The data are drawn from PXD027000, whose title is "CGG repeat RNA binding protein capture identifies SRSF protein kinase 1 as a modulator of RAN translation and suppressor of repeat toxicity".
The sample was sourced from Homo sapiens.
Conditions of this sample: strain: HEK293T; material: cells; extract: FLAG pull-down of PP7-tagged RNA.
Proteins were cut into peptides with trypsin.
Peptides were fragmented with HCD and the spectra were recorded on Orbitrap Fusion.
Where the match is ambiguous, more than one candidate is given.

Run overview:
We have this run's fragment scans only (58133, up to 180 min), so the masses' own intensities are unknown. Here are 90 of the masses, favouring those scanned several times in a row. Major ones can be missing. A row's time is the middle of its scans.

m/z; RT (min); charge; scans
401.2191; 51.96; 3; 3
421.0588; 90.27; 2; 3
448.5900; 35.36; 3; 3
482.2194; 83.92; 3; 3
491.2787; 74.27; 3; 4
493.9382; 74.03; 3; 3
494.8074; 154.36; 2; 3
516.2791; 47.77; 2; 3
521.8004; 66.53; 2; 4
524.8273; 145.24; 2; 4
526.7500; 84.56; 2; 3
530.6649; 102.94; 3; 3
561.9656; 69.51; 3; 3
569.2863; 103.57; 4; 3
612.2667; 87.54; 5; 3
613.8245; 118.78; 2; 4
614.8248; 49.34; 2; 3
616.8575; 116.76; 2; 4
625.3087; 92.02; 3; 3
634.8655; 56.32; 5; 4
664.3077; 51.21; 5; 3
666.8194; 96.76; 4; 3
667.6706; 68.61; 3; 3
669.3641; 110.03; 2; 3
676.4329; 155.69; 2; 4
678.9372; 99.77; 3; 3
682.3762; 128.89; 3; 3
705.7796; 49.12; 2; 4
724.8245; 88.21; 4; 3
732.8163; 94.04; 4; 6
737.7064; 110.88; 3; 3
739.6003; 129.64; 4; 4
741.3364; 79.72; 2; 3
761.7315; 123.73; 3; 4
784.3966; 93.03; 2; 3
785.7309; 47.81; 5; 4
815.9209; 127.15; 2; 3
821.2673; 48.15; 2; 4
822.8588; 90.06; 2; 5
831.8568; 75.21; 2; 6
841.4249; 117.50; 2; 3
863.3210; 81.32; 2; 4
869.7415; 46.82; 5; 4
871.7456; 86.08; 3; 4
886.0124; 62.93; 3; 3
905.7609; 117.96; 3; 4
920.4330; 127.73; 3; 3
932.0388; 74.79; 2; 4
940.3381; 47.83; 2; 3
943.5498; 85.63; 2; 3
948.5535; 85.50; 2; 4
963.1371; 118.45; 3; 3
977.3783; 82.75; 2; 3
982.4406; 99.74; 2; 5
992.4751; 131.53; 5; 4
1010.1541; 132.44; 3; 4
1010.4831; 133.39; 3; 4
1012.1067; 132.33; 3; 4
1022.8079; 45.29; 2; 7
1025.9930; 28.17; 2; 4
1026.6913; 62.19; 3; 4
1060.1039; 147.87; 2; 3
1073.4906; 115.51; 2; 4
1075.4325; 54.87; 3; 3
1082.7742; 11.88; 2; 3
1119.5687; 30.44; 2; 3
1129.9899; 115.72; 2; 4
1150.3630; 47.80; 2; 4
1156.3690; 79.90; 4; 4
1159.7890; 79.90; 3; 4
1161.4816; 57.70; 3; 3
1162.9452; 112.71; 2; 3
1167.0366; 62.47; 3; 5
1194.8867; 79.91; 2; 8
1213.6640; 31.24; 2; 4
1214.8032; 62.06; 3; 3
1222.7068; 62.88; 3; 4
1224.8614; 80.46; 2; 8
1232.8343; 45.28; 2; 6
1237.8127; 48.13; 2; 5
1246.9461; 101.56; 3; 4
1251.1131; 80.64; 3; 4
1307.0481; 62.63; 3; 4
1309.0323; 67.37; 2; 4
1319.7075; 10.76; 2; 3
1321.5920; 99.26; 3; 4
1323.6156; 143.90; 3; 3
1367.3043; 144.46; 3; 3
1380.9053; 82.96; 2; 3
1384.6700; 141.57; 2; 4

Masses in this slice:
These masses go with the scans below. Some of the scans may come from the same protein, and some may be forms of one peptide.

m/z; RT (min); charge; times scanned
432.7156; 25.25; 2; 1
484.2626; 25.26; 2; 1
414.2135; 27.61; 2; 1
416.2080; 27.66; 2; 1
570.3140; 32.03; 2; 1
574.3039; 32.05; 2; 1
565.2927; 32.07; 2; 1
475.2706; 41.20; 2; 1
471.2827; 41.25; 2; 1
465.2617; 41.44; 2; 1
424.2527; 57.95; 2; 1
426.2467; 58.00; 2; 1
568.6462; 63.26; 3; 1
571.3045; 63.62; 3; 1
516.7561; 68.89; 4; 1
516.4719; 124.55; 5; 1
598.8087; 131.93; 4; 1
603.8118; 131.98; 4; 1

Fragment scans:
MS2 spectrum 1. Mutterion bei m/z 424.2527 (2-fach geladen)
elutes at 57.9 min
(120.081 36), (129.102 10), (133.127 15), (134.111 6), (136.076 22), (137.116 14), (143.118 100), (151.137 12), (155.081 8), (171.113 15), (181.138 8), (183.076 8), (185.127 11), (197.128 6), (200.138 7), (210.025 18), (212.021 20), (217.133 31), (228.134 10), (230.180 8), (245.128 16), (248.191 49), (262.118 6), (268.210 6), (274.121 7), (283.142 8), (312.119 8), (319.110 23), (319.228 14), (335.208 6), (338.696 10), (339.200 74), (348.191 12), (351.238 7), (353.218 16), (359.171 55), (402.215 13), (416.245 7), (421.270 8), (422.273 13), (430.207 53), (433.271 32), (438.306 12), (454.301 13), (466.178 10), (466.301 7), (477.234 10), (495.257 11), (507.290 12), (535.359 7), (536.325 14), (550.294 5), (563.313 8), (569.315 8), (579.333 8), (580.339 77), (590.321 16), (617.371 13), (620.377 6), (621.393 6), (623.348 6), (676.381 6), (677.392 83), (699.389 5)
Fragment ions: 151.137 (y1 +K[+4.0251]) | 248.191 (y2 +P) | 319.228 (y3 +A) | 433.271 (y4 +N) | 580.339 (y5 +F) | 677.392 (y6 +P) | 339.200 (y6++) | 171.113 (b2 +AV) | 133.127 (y1-H2O) | 134.111 (y1-NH3) | 230.180 (y2-H2O) | 416.245 (y4-NH3) | 563.313 (y5-NH3) | 143.118 (a2) | 197.128 (int. VP) | 217.133 (int. PF-CO) | 245.128 (int. PF) | 262.118 (int. FN) | 283.142 (int. NAP) | 359.171 (int. PFN) | 430.207 (int. PFNA) | 120.081 (imm(F))
Best hit: AVPFNAPK[+4.0251] - high
Source protein: Coiled-coil domain-containing protein 124 (CCDC124, Q96CT7)

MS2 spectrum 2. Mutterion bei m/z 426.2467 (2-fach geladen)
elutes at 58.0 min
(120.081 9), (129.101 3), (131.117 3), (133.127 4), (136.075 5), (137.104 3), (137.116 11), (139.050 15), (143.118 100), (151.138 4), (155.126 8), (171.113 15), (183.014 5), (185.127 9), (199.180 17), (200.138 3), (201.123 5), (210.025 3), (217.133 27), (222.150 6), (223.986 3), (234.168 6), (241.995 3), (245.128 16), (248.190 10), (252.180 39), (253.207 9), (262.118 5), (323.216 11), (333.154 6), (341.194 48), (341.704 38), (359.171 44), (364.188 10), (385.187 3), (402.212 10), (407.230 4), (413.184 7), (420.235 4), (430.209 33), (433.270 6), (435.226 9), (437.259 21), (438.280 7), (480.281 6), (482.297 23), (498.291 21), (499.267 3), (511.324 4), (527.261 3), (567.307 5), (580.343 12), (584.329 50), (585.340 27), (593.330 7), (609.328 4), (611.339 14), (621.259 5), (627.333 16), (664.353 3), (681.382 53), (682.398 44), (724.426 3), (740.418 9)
Against scan 1, this peptide measures about 3.99 Da heavier. Shared peaks include that scan's b2. Shifted by that mass: scan 1's y1 to 155.126, y2 to 252.180, y3 to 323.216, y4 to 437.259, y5 to 584.329.
Fragment ions: 155.126 (y1 +K[+8.0142]) | 252.180 (y2 +P) | 323.216 (y3 +A) | 437.259 (y4 +N) | 584.329 (y5 +F) | 681.382 (y6 +P) | 341.194 (y6++) | 171.113 (b2 +AV) | 137.116 (y1-H2O) | 234.168 (y2-H2O) | 420.235 (y4-NH3) | 567.307 (y5-NH3) | 664.353 (y6-NH3) | 143.118 (a2) | 333.154 (int. FNA) | 359.171 (int. PFN) | 430.209 (int. PFNA) | 527.261 (int. PFNAP) | 120.081 (imm(F))
Best hit: AVPFNAPK[+8.0142] - high
Source protein: Coiled-coil domain-containing protein 124 (CCDC124, Q96CT7)

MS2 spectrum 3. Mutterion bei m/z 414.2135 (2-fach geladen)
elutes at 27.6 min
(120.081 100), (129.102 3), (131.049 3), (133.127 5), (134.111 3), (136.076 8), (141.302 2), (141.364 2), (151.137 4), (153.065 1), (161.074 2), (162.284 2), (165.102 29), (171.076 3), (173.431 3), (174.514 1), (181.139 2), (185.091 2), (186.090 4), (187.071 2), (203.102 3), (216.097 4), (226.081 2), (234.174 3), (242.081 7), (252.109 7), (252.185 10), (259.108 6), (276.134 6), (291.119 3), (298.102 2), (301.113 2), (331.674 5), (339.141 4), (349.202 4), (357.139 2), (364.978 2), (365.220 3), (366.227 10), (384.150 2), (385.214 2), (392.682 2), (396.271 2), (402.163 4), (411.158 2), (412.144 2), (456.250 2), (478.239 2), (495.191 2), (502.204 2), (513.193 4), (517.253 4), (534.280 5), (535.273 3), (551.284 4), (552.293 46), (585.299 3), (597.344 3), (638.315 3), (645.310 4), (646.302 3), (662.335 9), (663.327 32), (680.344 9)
Fragment ions: 151.137 (y1 +K[+4.0251]) | 252.185 (y2 +T) | 366.227 (y3 +N) | 552.293 (y5 +GE) | 680.344 (y6 +Q) | 276.134 (b2 +FQ) | 133.127 (y1-H2O) | 134.111 (y1-NH3) | 234.174 (y2-H2O) | 349.202 (y3-NH3) | 478.239 (y4-NH3) | 534.280 (y5-H2O) | 535.273 (y5-NH3) | 662.335 (y6-H2O) | 663.327 (y6-NH3) | 331.674 (y6-H2O++) | 259.108 (b2-NH3) | 187.071 (int. GE) | 216.097 (int. NT) | 301.113 (int. GEN) | 402.163 (int. GENT) | 120.081 (imm(F))
Best hit: FQGENTK[+4.0251] - high
Source protein: Coiled-coil domain-containing protein 124 (CCDC124, Q96CT7)

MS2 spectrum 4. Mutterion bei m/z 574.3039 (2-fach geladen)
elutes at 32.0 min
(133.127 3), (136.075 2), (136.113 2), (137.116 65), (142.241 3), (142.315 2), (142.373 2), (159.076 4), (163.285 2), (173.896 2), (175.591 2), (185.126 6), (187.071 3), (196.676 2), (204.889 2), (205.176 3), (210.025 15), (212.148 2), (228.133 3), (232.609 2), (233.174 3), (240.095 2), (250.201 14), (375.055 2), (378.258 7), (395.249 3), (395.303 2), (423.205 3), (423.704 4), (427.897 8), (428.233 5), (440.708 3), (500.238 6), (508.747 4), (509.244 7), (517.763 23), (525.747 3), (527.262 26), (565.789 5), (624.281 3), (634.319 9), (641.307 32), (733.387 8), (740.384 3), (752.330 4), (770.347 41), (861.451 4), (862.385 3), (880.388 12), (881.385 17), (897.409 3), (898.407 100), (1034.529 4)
Fragment ions: 185.126 (y1 +R[+10.0083]) | 527.262 (y4 +PNM) | 641.307 (y5 +N) | 770.347 (y6 +E) | 898.407 (y7 +Q) | 1034.529 (y8 +K[+8.0142]) | 517.763 (y8++) | 250.201 (b2 +LK[+8.0142]) | 378.258 (b3 +Q) | 624.281 (y5-NH3) | 752.330 (y6-H2O) | 880.388 (y7-H2O) | 881.385 (y7-NH3) | 440.708 (y7-H2O++) | 509.244 (y8-NH3++) | 233.174 (b2-NH3) | 565.789 (prec-NH3++)
Best hit: LK[+8.0142]QENPNMR[+10.0083] - high
Source protein: Coiled-coil domain-containing protein 124 (CCDC124, Q96CT7)

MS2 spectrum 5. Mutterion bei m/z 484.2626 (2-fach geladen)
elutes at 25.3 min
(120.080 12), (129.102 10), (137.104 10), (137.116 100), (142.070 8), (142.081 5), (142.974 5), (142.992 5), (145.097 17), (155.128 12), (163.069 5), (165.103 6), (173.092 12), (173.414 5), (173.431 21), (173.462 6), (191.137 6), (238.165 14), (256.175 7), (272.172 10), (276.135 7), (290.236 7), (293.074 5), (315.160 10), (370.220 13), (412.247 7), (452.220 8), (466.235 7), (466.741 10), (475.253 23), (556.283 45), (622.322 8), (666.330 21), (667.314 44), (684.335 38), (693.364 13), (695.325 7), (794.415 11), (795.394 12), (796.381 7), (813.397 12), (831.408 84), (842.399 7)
Fragment ions: 155.128 (y1 +K[+8.0142]) | 256.175 (y2 +T) | 370.220 (y3 +N) | 556.283 (y5 +GE) | 684.335 (y6 +Q) | 831.408 (y7 +F) | 412.247 (b3 +K[+8.0142]FQ) | 813.397 (b7) | 137.116 (y1-H2O) | 238.165 (y2-H2O) | 666.330 (y6-H2O) | 667.314 (y6-NH3) | 695.325 (b6-NH3) | 795.394 (b7-H2O) | 796.381 (b7-NH3) | 475.253 (prec-H2O++) | 276.135 (int. FQ) | 120.080 (imm(F))
Best hit: K[+8.0142]FQGENTK[+8.0142] - high
Source protein: Coiled-coil domain-containing protein 124 (CCDC124, Q96CT7)

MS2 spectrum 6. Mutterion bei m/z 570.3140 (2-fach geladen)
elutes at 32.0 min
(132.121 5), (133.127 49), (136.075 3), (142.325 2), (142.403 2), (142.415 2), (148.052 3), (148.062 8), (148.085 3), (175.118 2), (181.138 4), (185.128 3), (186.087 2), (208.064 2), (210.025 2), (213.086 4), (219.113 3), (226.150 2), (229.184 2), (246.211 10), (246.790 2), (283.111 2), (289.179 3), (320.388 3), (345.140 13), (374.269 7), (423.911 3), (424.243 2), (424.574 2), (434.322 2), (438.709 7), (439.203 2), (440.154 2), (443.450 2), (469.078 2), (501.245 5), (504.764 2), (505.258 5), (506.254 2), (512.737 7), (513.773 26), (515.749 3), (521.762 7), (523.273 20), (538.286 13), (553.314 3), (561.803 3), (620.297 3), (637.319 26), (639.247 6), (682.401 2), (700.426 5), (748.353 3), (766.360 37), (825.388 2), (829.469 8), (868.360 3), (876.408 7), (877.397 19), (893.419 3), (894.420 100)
Fragment ions: 181.138 (y1 +R[+6.0201]) | 523.273 (y4 +PNM) | 637.319 (y5 +N) | 766.360 (y6 +E) | 894.420 (y7 +Q) | 513.773 (y8++ +K[+4.0251]) | 246.211 (b2 +LK[+4.0251]) | 374.269 (b3 +Q) | 620.297 (y5-NH3) | 748.353 (y6-H2O) | 876.408 (y7-H2O) | 877.397 (y7-NH3) | 438.709 (y7-H2O++) | 439.203 (y7-NH3++) | 504.764 (y8-H2O++) | 505.258 (y8-NH3++) | 229.184 (b2-NH3) | 561.803 (prec-NH3++)
Best hit: LK[+4.0251]QENPNMR[+6.0201] - high
Source protein: Coiled-coil domain-containing protein 124 (CCDC124, Q96CT7)

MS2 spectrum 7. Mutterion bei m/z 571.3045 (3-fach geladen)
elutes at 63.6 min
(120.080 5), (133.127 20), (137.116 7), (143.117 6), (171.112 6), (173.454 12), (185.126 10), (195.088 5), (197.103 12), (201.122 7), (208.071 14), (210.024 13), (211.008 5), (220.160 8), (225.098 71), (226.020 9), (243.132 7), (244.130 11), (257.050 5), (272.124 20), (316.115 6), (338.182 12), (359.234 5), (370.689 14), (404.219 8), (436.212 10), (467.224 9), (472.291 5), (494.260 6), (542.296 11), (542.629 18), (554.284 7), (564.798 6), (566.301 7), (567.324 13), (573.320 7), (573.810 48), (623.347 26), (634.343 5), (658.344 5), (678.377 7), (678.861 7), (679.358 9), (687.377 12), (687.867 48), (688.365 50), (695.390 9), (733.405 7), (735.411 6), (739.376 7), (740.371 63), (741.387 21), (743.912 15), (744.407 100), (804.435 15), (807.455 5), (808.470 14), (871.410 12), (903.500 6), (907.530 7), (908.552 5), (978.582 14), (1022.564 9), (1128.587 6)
Fragment ions: 185.126 (y1 +R[+10.0083]) | 404.219 (y6++) | 573.810 (y9++ +PLE) | 623.347 (y10++ +V) | 687.867 (y11++ +E) | 744.407 (y12++ +L) | 542.296 (y13+++ +H) | 225.098 (b2 +SH) | 338.182 (b3 +L) | 467.224 (b4 +E) | 564.798 (y9-H2O++) | 678.861 (y11-H2O++) | 679.358 (y11-NH3++) | 197.103 (a2) | 243.132 (int. LE) | 542.629 (y13+++ isotope) | 688.365 (y11++ isotope)
Best hit: SHLEVPLEENVNR[+10.0083]R[+10.0083] - fairly high
Source protein: Coiled-coil domain-containing protein 124 (CCDC124, Q96CT7)

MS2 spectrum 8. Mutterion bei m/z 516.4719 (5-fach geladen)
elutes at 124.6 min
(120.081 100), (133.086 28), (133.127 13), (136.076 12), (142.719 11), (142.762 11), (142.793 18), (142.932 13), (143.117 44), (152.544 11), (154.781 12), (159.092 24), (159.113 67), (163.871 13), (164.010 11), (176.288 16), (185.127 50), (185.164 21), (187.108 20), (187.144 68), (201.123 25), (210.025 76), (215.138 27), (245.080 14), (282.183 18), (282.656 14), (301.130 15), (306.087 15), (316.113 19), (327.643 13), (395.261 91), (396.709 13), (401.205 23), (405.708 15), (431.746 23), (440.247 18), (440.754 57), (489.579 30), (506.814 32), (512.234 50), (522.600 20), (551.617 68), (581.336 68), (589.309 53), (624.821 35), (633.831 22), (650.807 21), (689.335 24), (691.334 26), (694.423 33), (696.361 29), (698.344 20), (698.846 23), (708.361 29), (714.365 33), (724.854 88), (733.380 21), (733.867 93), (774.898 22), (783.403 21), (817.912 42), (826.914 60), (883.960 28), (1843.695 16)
Fragment ions: 185.127 (y1 +R[+10.0083]) | 440.754 (y6++) | 633.831 (y10++) | 698.344 (y11++ +E) | 733.867 (y12++ +A) | 489.579 (y12+++) | 783.403 (y13++ +V) | 522.600 (y13+++) | 826.914 (y14++ +S) | 551.617 (y14+++) | 589.309 (y15+++ +L) | 215.138 (b2 +TI) | 714.365 (b7) | 431.746 (y6-H2O++) | 624.821 (y10-H2O++) | 689.335 (y11-H2O++) | 724.854 (y12-H2O++) | 817.912 (y14-H2O++) | 512.234 (b5-H2O) | 696.361 (b7-H2O) | 187.144 (a2) | 159.113 (int. SV-CO) | 187.108 (int. SV) | 201.123 (int. LS) | 316.113 (int. EDA) | 698.846 (y11++ isotope)
Best hit: TIEDAIAVLSVAEEAADR[+10.0083]HPER[+10.0083]R[+10.0083] - fairly high
Source protein: Coiled-coil domain-containing protein 124 (CCDC124, Q96CT7)

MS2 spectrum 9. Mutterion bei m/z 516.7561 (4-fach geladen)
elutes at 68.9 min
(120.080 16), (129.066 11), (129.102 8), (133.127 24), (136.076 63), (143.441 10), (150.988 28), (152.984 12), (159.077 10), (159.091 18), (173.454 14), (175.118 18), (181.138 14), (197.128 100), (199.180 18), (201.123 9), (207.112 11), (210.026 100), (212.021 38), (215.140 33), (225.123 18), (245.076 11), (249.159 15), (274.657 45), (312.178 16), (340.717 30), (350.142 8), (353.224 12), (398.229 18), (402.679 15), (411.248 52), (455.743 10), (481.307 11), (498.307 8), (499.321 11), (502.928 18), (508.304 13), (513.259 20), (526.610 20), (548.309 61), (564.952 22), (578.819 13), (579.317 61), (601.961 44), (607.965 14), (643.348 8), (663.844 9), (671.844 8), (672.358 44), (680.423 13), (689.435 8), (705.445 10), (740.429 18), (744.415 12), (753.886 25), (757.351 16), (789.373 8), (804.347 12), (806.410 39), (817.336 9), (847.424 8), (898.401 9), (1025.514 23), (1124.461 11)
Fragment ions: 181.138 (y1 +R[+6.0201]) | 312.178 (y2 +M) | 411.248 (y3 +V) | 548.309 (y4 +H) | 274.657 (y4++) | 680.423 (y5 +K[+4.0251]) | 340.717 (y5++) | 398.229 (y6++ +D) | 455.743 (y7++ +D) | 1025.514 (y8 +D) | 513.259 (y8++) | 579.317 (y9++ +K[+4.0251]) | 672.358 (y10++ +W) | 753.886 (y11++ +Y) | 502.928 (y11+++) | 526.610 (y12+++ +A) | 564.952 (y13+++ +D) | 607.965 (y14+++ +E) | 663.844 (y10-NH3++) | 225.123 (b2-H2O) | 215.140 (a2) | 245.076 (int. ED) | 136.076 (imm(Y)) | 159.091 (imm(W))
Best hit: ELEDAYWK[+4.0251]DDDK[+4.0251]HVMR[+6.0201] - high
Source protein: Coiled-coil domain-containing protein 124 (CCDC124, Q96CT7)

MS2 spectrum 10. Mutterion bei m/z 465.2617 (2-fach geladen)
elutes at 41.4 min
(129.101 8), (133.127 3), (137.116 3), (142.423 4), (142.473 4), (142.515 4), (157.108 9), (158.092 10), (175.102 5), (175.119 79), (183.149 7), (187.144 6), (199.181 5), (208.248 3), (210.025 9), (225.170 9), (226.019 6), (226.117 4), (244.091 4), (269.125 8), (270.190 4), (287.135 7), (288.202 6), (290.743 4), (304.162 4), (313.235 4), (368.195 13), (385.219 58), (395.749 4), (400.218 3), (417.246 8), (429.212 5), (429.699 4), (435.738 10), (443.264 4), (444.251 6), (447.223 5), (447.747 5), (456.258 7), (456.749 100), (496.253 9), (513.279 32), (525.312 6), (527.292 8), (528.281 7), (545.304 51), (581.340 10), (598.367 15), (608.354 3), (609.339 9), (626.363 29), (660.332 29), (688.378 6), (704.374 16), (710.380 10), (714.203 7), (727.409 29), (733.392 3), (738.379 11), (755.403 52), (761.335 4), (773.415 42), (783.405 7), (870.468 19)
Fragment ions: 175.119 (y1 +R) | 304.162 (y2 +E) | 417.246 (y3 +L) | 545.304 (y4 +Q) | 660.332 (y5 +D) | 773.415 (y6 +L) | 270.190 (b2 +RL) | 385.219 (b3 +D) | 513.279 (b4 +Q) | 626.363 (b5 +L) | 755.403 (b6 +E) | 157.108 (y1-H2O) | 158.092 (y1-NH3) | 287.135 (y2-NH3) | 400.218 (y3-NH3) | 527.292 (y4-H2O) | 528.281 (y4-NH3) | 368.195 (b3-NH3) | 496.253 (b4-NH3) | 608.354 (b5-H2O) | 609.339 (b5-NH3) | 738.379 (b6-NH3) | 598.367 (a5) | 727.409 (a6) | 456.258 (prec-H2O++) | 456.749 (prec-NH3++) | 244.091 (int. DQ)
Best hit: RLDQLER - high
Source protein: Coiled-coil domain-containing protein 124 (CCDC124, Q96CT7)

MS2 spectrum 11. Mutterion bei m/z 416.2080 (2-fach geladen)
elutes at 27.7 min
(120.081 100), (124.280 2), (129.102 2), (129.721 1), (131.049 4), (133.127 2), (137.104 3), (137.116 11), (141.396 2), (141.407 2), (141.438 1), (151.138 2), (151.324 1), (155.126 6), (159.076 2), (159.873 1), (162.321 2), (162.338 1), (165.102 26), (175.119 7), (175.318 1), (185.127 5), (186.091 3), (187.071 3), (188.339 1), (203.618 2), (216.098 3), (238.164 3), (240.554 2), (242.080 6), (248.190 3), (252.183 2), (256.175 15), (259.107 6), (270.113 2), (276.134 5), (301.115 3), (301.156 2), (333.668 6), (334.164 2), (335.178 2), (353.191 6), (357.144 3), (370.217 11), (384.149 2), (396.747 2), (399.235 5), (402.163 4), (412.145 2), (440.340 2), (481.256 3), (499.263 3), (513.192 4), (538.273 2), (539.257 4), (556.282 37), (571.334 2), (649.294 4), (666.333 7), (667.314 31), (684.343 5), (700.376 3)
Relative to scan 5, this peptide measures about 136.11 Da lighter. The peaks in common include that scan's y1, y2, y3, y5 and y6. Shifted by that mass: that scan's b3 to 276.134 (b2 here).
Fragment ions: 155.126 (y1 +K[+8.0142]) | 256.175 (y2 +T) | 370.217 (y3 +N) | 499.263 (y4 +E) | 556.282 (y5 +G) | 684.343 (y6 +Q) | 276.134 (b2 +FQ) | 137.116 (y1-H2O) | 238.164 (y2-H2O) | 353.191 (y3-NH3) | 538.273 (y5-H2O) | 539.257 (y5-NH3) | 666.333 (y6-H2O) | 667.314 (y6-NH3) | 333.668 (y6-H2O++) | 334.164 (y6-NH3++) | 259.107 (b2-NH3) | 159.076 (int. GE-CO) | 187.071 (int. GE) | 216.098 (int. NT) | 301.115 (int. GEN) | 402.163 (int. GENT) | 120.081 (imm(F))
Best hit: FQGENTK[+8.0142] - high
Source protein: Coiled-coil domain-containing protein 124 (CCDC124, Q96CT7)

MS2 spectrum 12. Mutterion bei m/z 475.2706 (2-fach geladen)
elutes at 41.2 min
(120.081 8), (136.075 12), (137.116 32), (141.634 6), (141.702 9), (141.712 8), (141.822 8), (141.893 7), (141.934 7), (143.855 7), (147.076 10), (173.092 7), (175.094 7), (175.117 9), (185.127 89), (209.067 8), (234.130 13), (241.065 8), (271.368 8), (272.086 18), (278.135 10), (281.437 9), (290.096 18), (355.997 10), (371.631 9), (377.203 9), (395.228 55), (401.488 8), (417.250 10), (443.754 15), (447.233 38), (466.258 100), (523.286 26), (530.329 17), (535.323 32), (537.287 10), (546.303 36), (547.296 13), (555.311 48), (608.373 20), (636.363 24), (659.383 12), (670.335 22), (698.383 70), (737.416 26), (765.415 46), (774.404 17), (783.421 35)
Fragment ions: 185.127 (y1 +R[+10.0083]) | 555.311 (y4 +QLE) | 670.335 (y5 +D) | 783.421 (y6 +L) | 395.228 (b3 +R[+10.0083]LD) | 523.286 (b4 +Q) | 636.363 (b5 +L) | 765.415 (b6 +E) | 608.373 (a5) | 737.416 (a6) | 466.258 (prec-H2O++)
Best hit: R[+10.0083]LDQLER[+10.0083] - high
Source protein: Coiled-coil domain-containing protein 124 (CCDC124, Q96CT7)

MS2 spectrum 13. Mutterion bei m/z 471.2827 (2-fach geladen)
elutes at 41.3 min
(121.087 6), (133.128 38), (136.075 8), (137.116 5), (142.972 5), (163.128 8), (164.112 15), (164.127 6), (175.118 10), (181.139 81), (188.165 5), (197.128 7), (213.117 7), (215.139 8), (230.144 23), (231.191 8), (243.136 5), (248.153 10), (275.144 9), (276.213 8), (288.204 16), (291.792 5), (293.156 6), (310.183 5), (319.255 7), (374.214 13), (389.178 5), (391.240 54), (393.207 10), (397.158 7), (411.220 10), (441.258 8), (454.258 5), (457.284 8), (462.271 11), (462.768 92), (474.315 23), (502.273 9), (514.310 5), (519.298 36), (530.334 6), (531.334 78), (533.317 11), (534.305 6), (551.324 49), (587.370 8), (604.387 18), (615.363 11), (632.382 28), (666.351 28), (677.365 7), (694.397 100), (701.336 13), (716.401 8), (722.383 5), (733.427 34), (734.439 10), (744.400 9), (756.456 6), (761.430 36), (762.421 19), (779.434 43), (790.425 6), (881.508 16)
Fragment ions: 181.139 (y1 +R[+6.0201]) | 310.183 (y2 +E) | 551.324 (y4 +QL) | 666.351 (y5 +D) | 779.434 (y6 +L) | 276.213 (b2 +R[+6.0201]L) | 391.240 (b3 +D) | 519.298 (b4 +Q) | 632.382 (b5 +L) | 761.430 (b6 +E) | 163.128 (y1-H2O) | 164.112 (y1-NH3) | 293.156 (y2-NH3) | 533.317 (y4-H2O) | 374.214 (b3-NH3) | 502.273 (b4-NH3) | 744.400 (b6-NH3) | 604.387 (a5) | 733.427 (a6) | 462.768 (prec-NH3++) | 215.139 (int. LE-CO) | 243.136 (int. LE)
Best hit: R[+6.0201]LDQLER[+6.0201] - high
Source protein: Coiled-coil domain-containing protein 124 (CCDC124, Q96CT7)

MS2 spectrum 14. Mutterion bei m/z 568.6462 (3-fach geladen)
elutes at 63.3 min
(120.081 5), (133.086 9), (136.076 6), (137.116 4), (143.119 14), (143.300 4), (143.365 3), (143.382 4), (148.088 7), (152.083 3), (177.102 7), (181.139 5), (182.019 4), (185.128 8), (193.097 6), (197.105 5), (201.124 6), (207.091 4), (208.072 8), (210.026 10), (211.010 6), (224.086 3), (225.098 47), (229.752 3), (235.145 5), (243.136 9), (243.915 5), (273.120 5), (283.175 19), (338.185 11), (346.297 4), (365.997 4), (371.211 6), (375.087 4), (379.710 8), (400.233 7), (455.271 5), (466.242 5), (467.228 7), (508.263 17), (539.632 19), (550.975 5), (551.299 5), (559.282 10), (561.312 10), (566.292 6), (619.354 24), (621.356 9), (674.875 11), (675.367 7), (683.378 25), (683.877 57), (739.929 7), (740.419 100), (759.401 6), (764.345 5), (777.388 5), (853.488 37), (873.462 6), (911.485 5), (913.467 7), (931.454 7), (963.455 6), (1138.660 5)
Against scan 7, the neutral mass is about 7.97 Da lighter. The peaks in common include scan 7's b2, b3 and b4. Moved by the same mass, divided by the ion's charge: scan 7's y6++ to 400.233, y10++ to 619.354, y11++ to 683.877, y12++ to 740.419, y13+++ to 539.632.
Fragment ions: 181.139 (y1 +R[+6.0201]) | 400.233 (y6++) | 619.354 (y10++) | 683.877 (y11++ +E) | 740.419 (y12++ +L) | 539.632 (y13+++ +H) | 225.098 (b2 +SH) | 338.185 (b3 +L) | 467.228 (b4 +E) | 566.292 (b5 +V) | 561.312 (y9-NH3++) | 674.875 (y11-H2O++) | 675.367 (y11-NH3++) | 207.091 (b2-H2O) | 379.710 (b7-H2O++) | 197.105 (a2) | 243.136 (int. LE)
Best hit: SHLEVPLEENVNR[+6.0201]R[+6.0201] - fairly high
Source protein: Coiled-coil domain-containing protein 124 (CCDC124, Q96CT7)

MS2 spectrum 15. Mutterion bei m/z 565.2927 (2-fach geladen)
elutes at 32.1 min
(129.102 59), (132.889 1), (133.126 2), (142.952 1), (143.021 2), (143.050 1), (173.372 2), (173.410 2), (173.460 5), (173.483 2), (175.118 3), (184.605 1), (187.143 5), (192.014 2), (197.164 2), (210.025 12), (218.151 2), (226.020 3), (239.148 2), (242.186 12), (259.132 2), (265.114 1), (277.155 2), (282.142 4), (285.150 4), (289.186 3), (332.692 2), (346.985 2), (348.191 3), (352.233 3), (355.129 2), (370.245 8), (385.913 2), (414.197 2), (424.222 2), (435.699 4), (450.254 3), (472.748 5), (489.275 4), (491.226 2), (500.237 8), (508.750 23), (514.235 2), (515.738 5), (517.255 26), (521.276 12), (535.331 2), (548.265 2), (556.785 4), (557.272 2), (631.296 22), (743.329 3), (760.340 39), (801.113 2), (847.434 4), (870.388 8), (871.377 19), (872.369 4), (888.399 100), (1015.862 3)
Fragment ions: 175.118 (y1 +R) | 517.255 (y4 +PNM) | 259.132 (y4++) | 631.296 (y5 +N) | 760.340 (y6 +E) | 888.399 (y7 +Q) | 508.750 (y8++ +K) | 242.186 (b2 +LK) | 370.245 (b3 +Q) | 870.388 (y7-H2O) | 871.377 (y7-NH3) | 435.699 (y7-H2O++) | 352.233 (b3-H2O)
Best hit: LKQENPNMR - high
Source protein: Coiled-coil domain-containing protein 124 (CCDC124, Q96CT7)

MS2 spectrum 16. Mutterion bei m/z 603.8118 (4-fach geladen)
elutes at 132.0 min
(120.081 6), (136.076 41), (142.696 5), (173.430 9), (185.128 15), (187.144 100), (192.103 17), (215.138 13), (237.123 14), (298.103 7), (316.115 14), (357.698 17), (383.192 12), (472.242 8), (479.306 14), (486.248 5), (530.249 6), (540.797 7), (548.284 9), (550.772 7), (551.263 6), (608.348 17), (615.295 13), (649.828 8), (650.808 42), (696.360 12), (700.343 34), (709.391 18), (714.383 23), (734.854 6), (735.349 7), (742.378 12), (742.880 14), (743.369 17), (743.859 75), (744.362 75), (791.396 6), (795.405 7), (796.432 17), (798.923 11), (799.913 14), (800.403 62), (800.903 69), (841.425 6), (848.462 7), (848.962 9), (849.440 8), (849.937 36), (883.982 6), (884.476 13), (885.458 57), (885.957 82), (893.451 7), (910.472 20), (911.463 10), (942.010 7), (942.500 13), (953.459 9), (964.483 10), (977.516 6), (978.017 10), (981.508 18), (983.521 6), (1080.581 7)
Against scan 8, the neutral mass is about 166.11 Da lighter. Shared peaks include scan 8's b2 and y1. Moved by the same mass, divided by the ion's charge: scan 8's y6++ to 357.698 (y5++ here), y10++ to 550.772 (y9++ here), y11++ to 615.295 (y10++ here), y12++ to 650.808 (y11++ here), y13++ to 700.343 (y12++ here).
Fragment ions: 185.128 (y1 +R[+10.0083]) | 548.284 (y4 +HPE) | 714.383 (y5 +R[+10.0083]) | 357.698 (y5++) | 486.248 (y8++ +AAD) | 550.772 (y9++ +E) | 615.295 (y10++ +E) | 650.808 (y11++ +A) | 700.343 (y12++ +V) | 743.859 (y13++ +S) | 800.403 (y14++ +L) | 849.937 (y15++ +V) | 885.458 (y16++ +A) | 942.010 (y17++ +I) | 977.516 (y18++ +A) | 215.138 (b2 +TI) | 530.249 (b5 +EDA) | 743.369 (b21+++) | 734.854 (y13-H2O++) | 735.349 (y13-NH3++) | 791.396 (y14-H2O++) | 841.425 (y15-NH3++) | 696.360 (b7-H2O) | 187.144 (a2) | 298.103 (int. EDA-H2O) | 316.115 (int. EDA) | 744.362 (y13++ isotope) | 800.903 (y14++ isotope) | 885.957 (y16++ isotope) | 978.017 (y18++ isotope)
Best hit: TIEDAIAVLSVAEEAADR[+10.0083]HPER[+10.0083] - high
Source protein: Coiled-coil domain-containing protein 124 (CCDC124, Q96CT7)

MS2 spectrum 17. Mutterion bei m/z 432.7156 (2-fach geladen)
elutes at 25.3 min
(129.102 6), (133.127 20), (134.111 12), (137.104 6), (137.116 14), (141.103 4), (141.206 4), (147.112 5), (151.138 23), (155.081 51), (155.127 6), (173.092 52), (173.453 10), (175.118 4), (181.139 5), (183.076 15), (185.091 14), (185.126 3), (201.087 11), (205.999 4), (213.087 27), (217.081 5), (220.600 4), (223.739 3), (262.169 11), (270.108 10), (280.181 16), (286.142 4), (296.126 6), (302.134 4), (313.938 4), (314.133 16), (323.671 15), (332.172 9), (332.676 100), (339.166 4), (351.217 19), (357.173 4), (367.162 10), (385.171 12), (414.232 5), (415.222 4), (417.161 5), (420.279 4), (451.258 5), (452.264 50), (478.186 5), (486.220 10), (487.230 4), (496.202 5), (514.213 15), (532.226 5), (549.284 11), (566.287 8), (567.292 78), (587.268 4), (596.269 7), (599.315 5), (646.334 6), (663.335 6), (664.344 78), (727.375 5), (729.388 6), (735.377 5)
Fragment ions: 151.138 (y1 +K[+4.0251]) | 280.181 (y2 +E) | 351.217 (y3 +A) | 452.264 (y4 +T) | 567.292 (y5 +D) | 664.344 (y6 +P) | 332.676 (y6++) | 735.377 (y7 +A) | 201.087 (b2 +EA) | 514.213 (b5 +PDT) | 133.127 (y1-H2O) | 134.111 (y1-NH3) | 262.169 (y2-H2O) | 549.284 (y5-H2O) | 646.334 (y6-H2O) | 323.671 (y6-H2O++) | 183.076 (b2-H2O) | 496.202 (b5-H2O) | 173.092 (a2) | 486.220 (a5) | 185.091 (int. PD-CO) | 213.087 (int. PD) | 217.081 (int. DT) | 296.126 (int. PDT-H2O) | 302.134 (int. TAE) | 314.133 (int. PDT) | 385.171 (int. APDT) | 417.161 (int. DTAE)
Best hit: EAPDTAEK[+4.0251] - high
Source protein: Coiled-coil domain-containing protein 124 (CCDC124, Q96CT7)

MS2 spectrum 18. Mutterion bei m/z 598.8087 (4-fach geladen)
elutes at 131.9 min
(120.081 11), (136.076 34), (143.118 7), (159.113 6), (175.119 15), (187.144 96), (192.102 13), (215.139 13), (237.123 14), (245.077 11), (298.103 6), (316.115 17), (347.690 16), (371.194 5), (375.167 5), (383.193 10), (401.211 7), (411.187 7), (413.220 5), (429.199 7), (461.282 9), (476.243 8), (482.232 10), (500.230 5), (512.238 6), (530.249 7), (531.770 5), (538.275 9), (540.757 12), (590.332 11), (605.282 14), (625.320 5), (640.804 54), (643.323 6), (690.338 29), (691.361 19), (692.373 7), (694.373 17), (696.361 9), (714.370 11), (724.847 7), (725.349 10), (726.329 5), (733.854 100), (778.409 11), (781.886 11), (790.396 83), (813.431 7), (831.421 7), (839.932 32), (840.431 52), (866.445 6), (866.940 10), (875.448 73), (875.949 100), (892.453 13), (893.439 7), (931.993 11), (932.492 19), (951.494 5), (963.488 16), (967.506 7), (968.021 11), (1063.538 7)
Relative to scan 16, this peptide measures about 20.01 Da lighter. Shared peaks include that scan's b2 and b5. Shifted by that mass, divided by the ion's charge: that scan's y5 to 694.373, y5++ to 347.690, y8++ to 476.243, y9++ to 540.757, y10++ to 605.282.
Fragment ions: 175.119 (y1 +R) | 401.211 (y3 +PE) | 538.275 (y4 +H) | 694.373 (y5 +R) | 347.690 (y5++) | 951.494 (y8 +AAD) | 476.243 (y8++) | 540.757 (y9++ +E) | 605.282 (y10++ +E) | 640.804 (y11++ +A) | 690.338 (y12++ +V) | 733.854 (y13++ +S) | 790.396 (y14++ +L) | 839.932 (y15++ +V) | 875.448 (y16++ +A) | 931.993 (y17++ +I) | 967.506 (y18++ +A) | 215.139 (b2 +TI) | 530.249 (b5 +EDA) | 643.323 (b6 +I) | 714.370 (b7 +A) | 813.431 (b8 +V) | 192.102 (y3-H2O++) | 724.847 (y13-H2O++) | 725.349 (y13-NH3++) | 781.886 (y14-NH3++) | 831.421 (y15-NH3++) | 866.445 (y16-H2O++) | 866.940 (y16-NH3++) | 512.238 (b5-H2O) | 625.320 (b6-H2O) | 696.361 (b7-H2O) | 187.144 (a2) | 245.077 (int. ED) | 298.103 (int. EDA-H2O) | 316.115 (int. EDA) | 371.194 (int. DAIA) | 429.199 (int. IEDA) | 840.431 (y15++ isotope) | 875.949 (y16++ isotope) | 932.492 (y17++ isotope)
Best hit: TIEDAIAVLSVAEEAADRHPER - high
Source protein: Coiled-coil domain-containing protein 124 (CCDC124, Q96CT7)

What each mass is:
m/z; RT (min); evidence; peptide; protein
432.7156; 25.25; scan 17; EAPDTAEK[+4.0251]; CCDC124
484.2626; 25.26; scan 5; K[+8.0142]FQGENTK[+8.0142]; CCDC124
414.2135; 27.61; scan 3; FQGENTK[+4.0251]; CCDC124
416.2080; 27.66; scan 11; FQGENTK[+8.0142]; CCDC124
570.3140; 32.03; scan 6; LK[+4.0251]QENPNMR[+6.0201]; CCDC124
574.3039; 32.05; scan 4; LK[+8.0142]QENPNMR[+10.0083]; CCDC124
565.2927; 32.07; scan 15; LKQENPNMR; CCDC124
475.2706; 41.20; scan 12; R[+10.0083]LDQLER[+10.0083]; CCDC124
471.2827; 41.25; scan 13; R[+6.0201]LDQLER[+6.0201]; CCDC124
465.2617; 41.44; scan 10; RLDQLER; CCDC124
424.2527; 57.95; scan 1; AVPFNAPK[+4.0251]; CCDC124
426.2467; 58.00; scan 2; AVPFNAPK[+8.0142]; CCDC124
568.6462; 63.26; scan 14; SHLEVPLEENVNR[+6.0201]R[+6.0201]; CCDC124
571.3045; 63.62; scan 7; SHLEVPLEENVNR[+10.0083]R[+10.0083]; CCDC124
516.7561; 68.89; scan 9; ELEDAYWK[+4.0251]DDDK[+4.0251]HVMR[+6.0201]; CCDC124
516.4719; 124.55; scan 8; TIEDAIAVLSVAEEAADR[+10.0083]HPER[+10.0083]R[+10.0083]; CCDC124
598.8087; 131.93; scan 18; TIEDAIAVLSVAEEAADRHPER; CCDC124
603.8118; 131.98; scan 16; TIEDAIAVLSVAEEAADR[+10.0083]HPER[+10.0083]; CCDC124

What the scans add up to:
- Scans 1, 2, 3, 4, 5, 6, 7, 8, 9, 10, 11, 12, 13, 14, 15, 16, 17 and 18: 10 peptides of Coiled-coil domain-containing protein 124 (CCDC124, Q96CT7). These scans cover residues 4-11, 33-48, 60-66, 112-119, 122-135, 146-168, 184-192 and 216-223 of its 223 residues.